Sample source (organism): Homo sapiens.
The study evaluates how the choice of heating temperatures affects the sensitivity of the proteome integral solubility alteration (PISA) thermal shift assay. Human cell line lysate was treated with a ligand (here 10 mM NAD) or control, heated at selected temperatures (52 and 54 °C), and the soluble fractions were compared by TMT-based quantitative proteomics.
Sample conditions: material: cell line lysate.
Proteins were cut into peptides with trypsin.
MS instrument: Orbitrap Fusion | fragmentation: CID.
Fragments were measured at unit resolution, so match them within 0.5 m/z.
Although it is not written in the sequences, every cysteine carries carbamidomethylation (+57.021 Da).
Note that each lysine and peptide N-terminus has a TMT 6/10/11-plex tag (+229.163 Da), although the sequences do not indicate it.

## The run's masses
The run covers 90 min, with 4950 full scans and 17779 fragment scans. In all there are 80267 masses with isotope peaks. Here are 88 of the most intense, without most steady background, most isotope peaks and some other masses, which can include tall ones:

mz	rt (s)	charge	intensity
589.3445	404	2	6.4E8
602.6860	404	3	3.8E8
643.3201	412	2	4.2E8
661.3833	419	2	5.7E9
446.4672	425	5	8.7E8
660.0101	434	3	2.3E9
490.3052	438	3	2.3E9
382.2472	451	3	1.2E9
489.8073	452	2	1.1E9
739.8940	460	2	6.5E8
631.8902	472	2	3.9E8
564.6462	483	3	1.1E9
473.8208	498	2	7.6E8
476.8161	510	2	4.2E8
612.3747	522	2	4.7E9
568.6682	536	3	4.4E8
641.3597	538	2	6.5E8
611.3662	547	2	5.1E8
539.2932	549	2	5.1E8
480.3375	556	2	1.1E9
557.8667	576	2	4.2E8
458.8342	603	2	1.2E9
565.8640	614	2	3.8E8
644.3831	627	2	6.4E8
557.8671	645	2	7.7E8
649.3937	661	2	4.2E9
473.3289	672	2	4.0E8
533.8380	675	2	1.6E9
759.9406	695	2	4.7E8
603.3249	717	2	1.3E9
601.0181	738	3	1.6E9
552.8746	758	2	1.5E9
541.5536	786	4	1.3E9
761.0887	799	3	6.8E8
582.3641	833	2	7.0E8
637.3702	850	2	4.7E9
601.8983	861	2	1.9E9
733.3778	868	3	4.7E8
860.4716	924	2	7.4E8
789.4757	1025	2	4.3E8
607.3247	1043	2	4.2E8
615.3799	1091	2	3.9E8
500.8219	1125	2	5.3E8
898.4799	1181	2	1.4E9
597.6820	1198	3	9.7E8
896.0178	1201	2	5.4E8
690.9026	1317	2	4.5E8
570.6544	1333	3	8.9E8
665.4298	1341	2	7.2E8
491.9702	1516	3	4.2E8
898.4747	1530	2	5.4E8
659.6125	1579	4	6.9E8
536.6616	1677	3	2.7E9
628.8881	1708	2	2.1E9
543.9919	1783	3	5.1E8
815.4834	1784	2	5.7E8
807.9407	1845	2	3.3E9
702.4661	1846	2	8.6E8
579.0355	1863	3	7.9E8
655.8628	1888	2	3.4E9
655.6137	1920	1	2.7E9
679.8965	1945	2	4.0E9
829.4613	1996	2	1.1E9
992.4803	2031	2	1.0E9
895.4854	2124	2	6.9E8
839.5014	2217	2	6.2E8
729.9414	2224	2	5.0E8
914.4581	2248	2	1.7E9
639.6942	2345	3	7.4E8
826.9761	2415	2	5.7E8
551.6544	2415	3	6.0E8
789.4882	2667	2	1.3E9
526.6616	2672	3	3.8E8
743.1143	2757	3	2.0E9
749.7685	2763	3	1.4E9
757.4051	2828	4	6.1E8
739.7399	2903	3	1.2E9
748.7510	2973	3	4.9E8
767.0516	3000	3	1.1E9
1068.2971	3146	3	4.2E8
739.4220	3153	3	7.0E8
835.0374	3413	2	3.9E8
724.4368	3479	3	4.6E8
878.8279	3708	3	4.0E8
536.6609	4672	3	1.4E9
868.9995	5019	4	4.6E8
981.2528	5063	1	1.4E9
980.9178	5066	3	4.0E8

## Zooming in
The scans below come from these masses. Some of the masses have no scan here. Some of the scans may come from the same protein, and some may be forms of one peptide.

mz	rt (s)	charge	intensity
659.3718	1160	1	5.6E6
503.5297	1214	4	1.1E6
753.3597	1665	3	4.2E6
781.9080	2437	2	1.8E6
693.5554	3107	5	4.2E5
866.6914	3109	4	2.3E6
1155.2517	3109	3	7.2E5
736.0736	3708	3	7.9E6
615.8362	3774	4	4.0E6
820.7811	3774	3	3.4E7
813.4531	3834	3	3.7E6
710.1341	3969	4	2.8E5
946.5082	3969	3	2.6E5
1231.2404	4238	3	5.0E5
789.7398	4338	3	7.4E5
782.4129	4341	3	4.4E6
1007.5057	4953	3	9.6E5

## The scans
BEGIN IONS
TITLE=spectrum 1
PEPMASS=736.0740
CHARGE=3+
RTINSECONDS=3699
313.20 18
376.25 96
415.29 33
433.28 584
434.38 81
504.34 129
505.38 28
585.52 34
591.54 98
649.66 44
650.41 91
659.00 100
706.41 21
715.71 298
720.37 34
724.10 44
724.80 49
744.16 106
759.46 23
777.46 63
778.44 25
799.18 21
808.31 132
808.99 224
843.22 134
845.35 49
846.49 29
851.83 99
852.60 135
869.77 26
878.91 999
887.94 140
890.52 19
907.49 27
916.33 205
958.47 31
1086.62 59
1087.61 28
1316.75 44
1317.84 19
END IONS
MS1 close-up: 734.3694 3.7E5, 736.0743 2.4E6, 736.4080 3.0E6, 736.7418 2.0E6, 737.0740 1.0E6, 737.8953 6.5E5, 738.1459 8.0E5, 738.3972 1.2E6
Peptide candidates:
1. EIMEILQTELGESAGK: 99%
Source protein: GRIP and coiled-coil domain-containing protein 2 (GCC2, Q8IWJ2)
Peak identities: 376.25 (y1), 415.29 (y2-H2O), 433.28 (y2), 434.38 (y2 iso1), 504.34 (y3), 505.38 (y3 iso1), 591.54 (y4), 659.00 (b9²⁺), 706.41 (b10-H2O²⁺), 715.71 (b10²⁺), 720.37 (y5), 744.16 (b11²⁺), 759.46 (y6-H2O), 777.46 (y6), 778.44 (y6 iso1), 808.31 (b12²⁺), 843.22 (b13-H2O²⁺), 845.35 (b5), 846.49 (b5 iso1), 851.83 (b13²⁺), 878.91 (b14-H2O²⁺ or b14-NH3²⁺), 887.94 (b14²⁺), 890.52 (y7), 916.33 (b15²⁺ or y15-NH3²⁺), 958.47 (b6), 1086.62 (b7), 1087.61 (b7 iso1), 1316.75 (b9), 1317.84 (b9 iso1)

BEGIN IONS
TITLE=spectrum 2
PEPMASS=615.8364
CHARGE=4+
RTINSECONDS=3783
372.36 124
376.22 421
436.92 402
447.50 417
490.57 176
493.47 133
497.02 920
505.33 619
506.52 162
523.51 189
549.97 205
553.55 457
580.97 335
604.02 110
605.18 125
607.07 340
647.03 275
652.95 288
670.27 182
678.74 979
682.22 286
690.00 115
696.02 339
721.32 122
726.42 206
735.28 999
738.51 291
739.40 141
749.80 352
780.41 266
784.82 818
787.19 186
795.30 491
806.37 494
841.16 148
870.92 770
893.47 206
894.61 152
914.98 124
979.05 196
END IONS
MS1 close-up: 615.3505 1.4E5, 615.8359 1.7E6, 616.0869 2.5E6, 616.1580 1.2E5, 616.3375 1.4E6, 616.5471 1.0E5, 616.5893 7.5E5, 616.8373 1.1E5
Peptide candidates:
1. QSTSFLVLQEILESEEK and a sodium ion in place of a proton (+21.982 Da), position not fixed by the fragments: 90%
Source protein: PDZ and LIM domain protein 1 (PDLIM1, O00151)
Peak identities: 376.22 (y1), 436.92 (y5²⁺), 493.47 (y6²⁺), 505.33 (y2), 506.52 (y2 iso1), 549.97 (y7²⁺), 553.55 (b8²⁺), 678.74 (y9²⁺), 682.22 (b10²⁺), 721.32 (y4), 735.28 (y10²⁺), 738.51 (b11²⁺), 780.41 (b5), 784.82 (y11²⁺), 795.30 (b12²⁺), 841.16 (y12²⁺), 870.92 (b13²⁺), 893.47 (b6), 894.61 (b6 iso1), 914.98 (y13²⁺)

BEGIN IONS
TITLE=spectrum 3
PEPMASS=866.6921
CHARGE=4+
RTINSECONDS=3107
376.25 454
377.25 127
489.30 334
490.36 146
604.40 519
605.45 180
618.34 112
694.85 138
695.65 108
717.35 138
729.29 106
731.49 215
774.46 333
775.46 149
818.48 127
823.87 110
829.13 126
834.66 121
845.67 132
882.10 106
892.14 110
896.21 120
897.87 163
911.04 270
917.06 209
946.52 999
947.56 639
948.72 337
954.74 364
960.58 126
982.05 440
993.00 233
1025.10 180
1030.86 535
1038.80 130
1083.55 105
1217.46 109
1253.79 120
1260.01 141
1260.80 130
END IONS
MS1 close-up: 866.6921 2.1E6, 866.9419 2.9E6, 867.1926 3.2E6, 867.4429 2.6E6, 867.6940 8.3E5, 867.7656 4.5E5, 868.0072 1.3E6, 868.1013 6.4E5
Peptide candidates:
1. FLQISQPEDTNGDSGGQCVGLADAGLDLK: 99%
Source protein: Zinc finger FYVE domain-containing protein 9 (ZFYVE9, O95405)
Peak identities: 376.25 (y1), 489.30 (y2), 604.40 (y3), 605.45 (y3 iso1), 618.34 (b3), 694.85 (b10²⁺), 717.35 (y4), 731.49 (b4), 774.46 (y5), 775.46 (y5 iso1), 818.48 (b5), 823.87 (y14²⁺), 946.52 (b6), 947.56 (b6 iso1), 960.58 (y7), 1038.80 (y19²⁺), 1217.46 (b21²⁺), 1260.01 (y23²⁺)

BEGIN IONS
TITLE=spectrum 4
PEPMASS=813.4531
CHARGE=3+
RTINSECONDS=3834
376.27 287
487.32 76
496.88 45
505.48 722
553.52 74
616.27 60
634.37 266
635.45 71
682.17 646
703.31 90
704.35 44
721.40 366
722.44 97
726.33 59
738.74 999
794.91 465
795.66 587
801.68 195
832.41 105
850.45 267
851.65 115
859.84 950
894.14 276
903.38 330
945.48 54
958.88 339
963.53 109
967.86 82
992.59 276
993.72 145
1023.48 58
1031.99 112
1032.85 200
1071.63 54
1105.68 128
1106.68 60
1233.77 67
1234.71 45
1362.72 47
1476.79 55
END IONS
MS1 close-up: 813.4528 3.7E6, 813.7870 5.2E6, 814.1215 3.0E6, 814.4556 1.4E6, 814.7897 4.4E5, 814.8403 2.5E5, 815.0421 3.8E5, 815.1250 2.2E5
Against scan 2, the neutral mass is about 21.98 Da lighter. The peaks in common include that scan's b8²⁺, b10²⁺, b11²⁺, b12²⁺, y1, y2 and y4. Moved by the same mass, divided by the ion's charge: scan 2's b13²⁺ to 859.84.
Peptide candidates:
1. QSTSFLVLQEILESEEK: 99%
Source protein: PDZ and LIM domain protein 1 (PDLIM1, O00151)
Peak identities: 376.27 (y1), 487.32 (y2-H2O), 496.88 (b7²⁺), 505.48 (y2), 553.52 (b8²⁺), 634.37 (y3), 635.45 (y3 iso1), 682.17 (b10²⁺), 703.31 (y4-H2O), 721.40 (y4), 722.44 (y4 iso1), 738.74 (b11²⁺), 794.91 (b12²⁺), 832.41 (y5-H2O), 850.45 (y5), 859.84 (b13²⁺), 894.14 (b14-H2O²⁺), 903.38 (y13²⁺ or b14²⁺), 945.48 (y6-H2O), 963.53 (y6), 967.86 (b15²⁺), 992.59 (b7), 993.72 (b7 iso1), 1031.99 (b16²⁺ or y16-H2O²⁺), 1105.68 (b8), 1106.68 (b8 iso1), 1233.77 (b9), 1234.71 (b9 iso1), 1362.72 (b10)

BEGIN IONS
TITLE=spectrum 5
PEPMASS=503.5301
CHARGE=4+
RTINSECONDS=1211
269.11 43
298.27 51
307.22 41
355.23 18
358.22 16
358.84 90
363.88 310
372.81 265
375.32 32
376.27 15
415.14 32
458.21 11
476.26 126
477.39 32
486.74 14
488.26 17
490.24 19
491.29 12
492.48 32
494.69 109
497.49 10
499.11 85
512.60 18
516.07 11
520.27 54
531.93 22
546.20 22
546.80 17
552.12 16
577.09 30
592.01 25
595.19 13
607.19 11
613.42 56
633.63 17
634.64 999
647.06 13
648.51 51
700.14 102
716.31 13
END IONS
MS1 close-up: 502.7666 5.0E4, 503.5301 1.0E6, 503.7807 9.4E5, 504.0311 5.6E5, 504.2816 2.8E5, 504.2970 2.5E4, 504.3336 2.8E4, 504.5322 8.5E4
Peptide candidates:
1. RNTDLPLLDMHTVTR: 99%
Source protein: GRIP and coiled-coil domain-containing protein 2 (GCC2, Q8IWJ2)
Peak identities: 307.22 (y5²⁺), 358.84 (b4²⁺), 372.81 (y6²⁺), 375.32 (y3), 476.26 (y4), 477.39 (y4 iso1), 520.27 (b7²⁺), 577.09 (b8²⁺), 592.01 (y10²⁺), 613.42 (y5), 634.64 (b9²⁺), 648.51 (y11²⁺), 700.14 (b10²⁺)

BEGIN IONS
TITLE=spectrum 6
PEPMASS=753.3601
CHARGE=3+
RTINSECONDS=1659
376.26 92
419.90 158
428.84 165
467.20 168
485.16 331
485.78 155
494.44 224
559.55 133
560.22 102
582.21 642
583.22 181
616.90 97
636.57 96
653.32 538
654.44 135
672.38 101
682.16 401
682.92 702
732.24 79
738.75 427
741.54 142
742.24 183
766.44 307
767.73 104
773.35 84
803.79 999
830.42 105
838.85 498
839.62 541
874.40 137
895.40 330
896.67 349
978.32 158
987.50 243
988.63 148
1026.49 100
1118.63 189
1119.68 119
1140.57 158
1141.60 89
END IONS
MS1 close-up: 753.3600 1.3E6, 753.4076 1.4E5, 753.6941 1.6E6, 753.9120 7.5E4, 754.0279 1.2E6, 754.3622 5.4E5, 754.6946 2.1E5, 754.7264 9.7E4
Peptide candidates:
1. DAQQTTLMNMEIADYER: 99%
Source protein: GRIP and coiled-coil domain-containing protein 2 (GCC2, Q8IWJ2)
Peak identities: 467.20 (y3), 494.44 (b7²⁺), 560.22 (b8²⁺), 582.21 (y4), 583.22 (y4 iso1), 616.90 (b9²⁺), 636.57 (y10²⁺), 653.32 (y5), 654.44 (y5 iso1), 672.38 (b4), 682.16 (b10²⁺), 766.44 (y6), 773.35 (b5), 803.79 (b12²⁺), 838.85 (b13²⁺), 874.40 (b6), 895.40 (y7), 896.67 (b14²⁺), 978.32 (b15²⁺), 987.50 (b7), 988.63 (b7 iso1), 1026.49 (y8), 1118.63 (b8), 1119.68 (b8 iso1), 1140.57 (y9), 1141.60 (y9 iso1)

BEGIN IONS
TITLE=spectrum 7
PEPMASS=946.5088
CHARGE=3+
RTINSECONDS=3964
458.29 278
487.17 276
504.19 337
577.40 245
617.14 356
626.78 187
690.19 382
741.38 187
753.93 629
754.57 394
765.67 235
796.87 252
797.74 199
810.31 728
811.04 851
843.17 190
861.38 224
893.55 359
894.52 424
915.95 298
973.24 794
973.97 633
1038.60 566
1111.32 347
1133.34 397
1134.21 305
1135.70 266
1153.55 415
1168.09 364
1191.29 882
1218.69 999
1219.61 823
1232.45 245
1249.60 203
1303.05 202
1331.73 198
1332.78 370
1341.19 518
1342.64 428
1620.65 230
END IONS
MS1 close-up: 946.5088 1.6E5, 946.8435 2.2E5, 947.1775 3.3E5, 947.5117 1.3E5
Peptide candidates:
1. IN(+0.98)DRFEFPEQLPLDEFLQK: 95%
Source protein: Ubiquitin carboxyl-terminal hydrolase 7 (USP7, Q93009)
Peak identities: 458.29 (b2), 504.19 (y2), 690.19 (b9²⁺), 753.93 (b10²⁺), 810.31 (b11²⁺), 843.17 (y12²⁺), 893.55 (y5), 915.95 (b13²⁺), 973.24 (b14²⁺), 1111.32 (b16²⁺), 1133.34 (y16²⁺), 1168.09 (b17²⁺), 1218.69 (y8), 1219.61 (y8 iso1), 1249.60 (b8), 1331.73 (y9)

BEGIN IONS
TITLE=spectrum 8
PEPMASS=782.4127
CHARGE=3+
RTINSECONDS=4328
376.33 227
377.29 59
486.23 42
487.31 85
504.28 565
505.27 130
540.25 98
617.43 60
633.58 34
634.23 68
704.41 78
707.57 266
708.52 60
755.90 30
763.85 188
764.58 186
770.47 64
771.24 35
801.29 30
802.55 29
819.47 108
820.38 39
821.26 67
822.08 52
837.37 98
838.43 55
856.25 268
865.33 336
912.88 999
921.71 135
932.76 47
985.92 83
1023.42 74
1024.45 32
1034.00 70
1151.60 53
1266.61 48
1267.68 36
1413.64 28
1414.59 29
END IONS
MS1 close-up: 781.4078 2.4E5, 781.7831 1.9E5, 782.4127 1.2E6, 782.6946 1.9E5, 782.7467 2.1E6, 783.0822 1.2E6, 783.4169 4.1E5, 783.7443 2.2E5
Peptide candidates:
1. FYPAEWQDFLDSLQK: 99%
Source protein: Nucleolar protein 16 (NOP16, Q9Y3C1)
Peak identities: 376.33 (y1), 486.23 (y2-H2O), 487.31 (y2-NH3), 504.28 (y2), 505.27 (y2 iso1), 540.25 (b2 or y7²⁺), 617.43 (y3), 634.23 (b8²⁺), 704.41 (y4), 707.57 (b9²⁺), 763.85 (b10²⁺), 819.47 (y5), 820.38 (y5 iso1), 837.37 (b5), 838.43 (b5 iso1), 856.25 (b12-H2O²⁺ or b12-NH3²⁺), 865.33 (b12²⁺), 912.88 (b13-H2O²⁺), 921.71 (b13²⁺), 985.92 (b14²⁺), 1023.42 (b6), 1024.45 (b6 iso1), 1151.60 (b7), 1266.61 (b8), 1267.68 (b8 iso1), 1413.64 (b9), 1414.59 (b9 iso1)

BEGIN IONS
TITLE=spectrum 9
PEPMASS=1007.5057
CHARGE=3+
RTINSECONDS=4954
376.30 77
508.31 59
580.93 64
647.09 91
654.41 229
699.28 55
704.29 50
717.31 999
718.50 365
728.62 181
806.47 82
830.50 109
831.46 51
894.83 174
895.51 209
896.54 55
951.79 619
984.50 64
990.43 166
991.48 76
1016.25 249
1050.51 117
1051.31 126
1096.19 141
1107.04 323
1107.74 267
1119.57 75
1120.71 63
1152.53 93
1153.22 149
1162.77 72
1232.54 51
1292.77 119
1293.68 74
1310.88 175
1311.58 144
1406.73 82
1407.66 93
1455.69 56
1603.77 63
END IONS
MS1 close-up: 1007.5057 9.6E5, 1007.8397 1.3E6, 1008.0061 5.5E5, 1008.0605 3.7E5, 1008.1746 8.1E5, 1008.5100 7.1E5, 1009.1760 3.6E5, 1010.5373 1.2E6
Peptide candidates:
1. FMPIM(+15.99)QWLYFDALECLPEDK: 90%
2. FM(+15.99)PIMQWLYFDALECLPEDK: 10%
Positional isomers that this scan does not fully resolve.
Source protein: Ubiquitin-like modifier-activating enzyme 1 (UBA1, P22314)
Peak identities (best match): 376.30 (y1), 508.31 (b2), 647.09 (b8²⁺), 699.28 (y4-H2O), 717.31 (y4), 728.62 (b9²⁺), 830.50 (y5), 831.46 (y5 iso1), 894.83 (b12²⁺), 951.79 (b13²⁺), 990.43 (y6), 991.48 (y6 iso1), 1016.25 (b14²⁺), 1096.19 (b15²⁺), 1119.57 (y7), 1120.71 (y7 iso1), 1152.53 (b16²⁺ or y16²⁺), 1162.77 (b7-NH3), 1232.54 (y8), 1292.77 (b8), 1293.68 (b8 iso1), 1455.69 (b9)

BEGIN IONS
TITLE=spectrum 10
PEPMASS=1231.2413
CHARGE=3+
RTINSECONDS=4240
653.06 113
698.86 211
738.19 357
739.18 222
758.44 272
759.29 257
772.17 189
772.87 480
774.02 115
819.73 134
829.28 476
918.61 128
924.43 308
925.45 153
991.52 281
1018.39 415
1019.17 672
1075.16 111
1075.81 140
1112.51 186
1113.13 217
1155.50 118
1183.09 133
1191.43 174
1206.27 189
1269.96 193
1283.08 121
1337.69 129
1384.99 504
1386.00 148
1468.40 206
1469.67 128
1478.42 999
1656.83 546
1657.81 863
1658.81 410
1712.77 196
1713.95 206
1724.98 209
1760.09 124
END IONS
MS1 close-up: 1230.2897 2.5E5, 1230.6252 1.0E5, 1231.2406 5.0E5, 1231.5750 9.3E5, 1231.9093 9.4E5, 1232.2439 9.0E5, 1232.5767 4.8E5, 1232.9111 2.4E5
Peptide candidates:
1. FGFHTVTCCGFIPQVNEWQDDWPTFFAR: 90%
Source protein: Fructosamine-3-kinase (FN3K, Q9H479)
Peak identities: 698.86 (b10²⁺), 738.19 (y6), 739.18 (y6 iso1), 772.17 (b11²⁺), 829.28 (b12²⁺), 924.43 (y7), 925.45 (y7 iso1), 1018.39 (y16²⁺), 1019.17 (b7), 1075.16 (y17²⁺), 1112.51 (b17²⁺), 1269.96 (b19²⁺), 1384.99 (b21²⁺), 1468.40 (y11), 1656.83 (b12), 1657.81 (y27²⁺)

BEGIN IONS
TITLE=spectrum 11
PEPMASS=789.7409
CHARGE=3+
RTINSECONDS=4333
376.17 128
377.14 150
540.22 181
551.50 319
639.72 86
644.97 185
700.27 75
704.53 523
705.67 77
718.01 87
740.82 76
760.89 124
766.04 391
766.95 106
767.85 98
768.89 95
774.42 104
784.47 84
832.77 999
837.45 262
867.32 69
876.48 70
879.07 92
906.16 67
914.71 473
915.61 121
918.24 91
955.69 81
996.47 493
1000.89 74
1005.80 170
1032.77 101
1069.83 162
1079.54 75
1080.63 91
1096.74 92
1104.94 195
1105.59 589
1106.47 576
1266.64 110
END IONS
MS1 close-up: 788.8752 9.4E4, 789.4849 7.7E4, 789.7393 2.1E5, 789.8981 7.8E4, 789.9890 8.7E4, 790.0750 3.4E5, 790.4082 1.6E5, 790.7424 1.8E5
Peptide candidates:
1. FYPAEWQDFLDSLQK, carrying a sodium ion in place of a proton (+21.982 Da) at an undetermined site: 40%
2. none of these: 60%
Source protein: Nucleolar protein 16 (NOP16, Q9Y3C1), if the peptide is right
Peak identities: 376.17 (y1), 377.14 (b1), 540.22 (b2 or y7²⁺), 644.97 (b8²⁺), 704.53 (y4), 705.67 (y4 iso1), 766.04 (y10²⁺), 832.77 (b11²⁺), 837.45 (b5), 914.71 (y13²⁺), 996.47 (b14²⁺ or y14²⁺), 1079.54 (y7)

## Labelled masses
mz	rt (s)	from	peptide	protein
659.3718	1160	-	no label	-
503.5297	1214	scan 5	RNTDLPLLDMHTVTR	GCC2
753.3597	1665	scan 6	DAQQTTLMNMEIADYER	GCC2
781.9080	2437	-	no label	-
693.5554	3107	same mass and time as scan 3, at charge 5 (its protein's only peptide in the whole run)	FLQISQPEDTNGDSGGQCVGLADAGLDLK	ZFYVE9 (rests on one peptide)
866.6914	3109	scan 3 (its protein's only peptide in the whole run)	FLQISQPEDTNGDSGGQCVGLADAGLDLK	ZFYVE9 (rests on one peptide)
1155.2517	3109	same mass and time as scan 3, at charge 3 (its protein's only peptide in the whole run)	FLQISQPEDTNGDSGGQCVGLADAGLDLK	ZFYVE9 (rests on one peptide)
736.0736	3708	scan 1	EIMEILQTELGESAGK	GCC2
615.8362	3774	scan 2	QSTSFLVLQEILESEEK with a sodium ion in place of a proton (+21.982 Da); the site is not settled	PDLIM1
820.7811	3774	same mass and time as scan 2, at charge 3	QSTSFLVLQEILESEEK plus a sodium ion in place of a proton (+21.982 Da), site not determined	PDLIM1
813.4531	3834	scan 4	QSTSFLVLQEILESEEK	PDLIM1
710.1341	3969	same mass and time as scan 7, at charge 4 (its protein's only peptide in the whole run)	IN(+0.98)DRFEFPEQLPLDEFLQK	USP7 (rests on one peptide)
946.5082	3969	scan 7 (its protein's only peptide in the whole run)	IN(+0.98)DRFEFPEQLPLDEFLQK	USP7 (rests on one peptide)
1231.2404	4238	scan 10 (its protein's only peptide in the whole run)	FGFHTVTCCGFIPQVNEWQDDWPTFFAR	FN3K (rests on one peptide)
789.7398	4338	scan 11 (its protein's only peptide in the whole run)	FYPAEWQDFLDSLQK + a sodium ion in place of a proton (+21.982 Da) (site open) (only a guess)	NOP16, if the peptide is right (rests on one peptide)
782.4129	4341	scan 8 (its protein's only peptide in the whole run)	FYPAEWQDFLDSLQK	NOP16 (rests on one peptide)
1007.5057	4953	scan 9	FMPIM(+15.99)QWLYFDALECLPEDK (site uncertain)	UBA1

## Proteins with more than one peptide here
- Scans 1, 5 and 6: 3 peptides of GRIP and coiled-coil domain-containing protein 2 (GCC2, Q8IWJ2). These scans cover residues 485-500, 1151-1167 and 1498-1512 of its 1684 residues.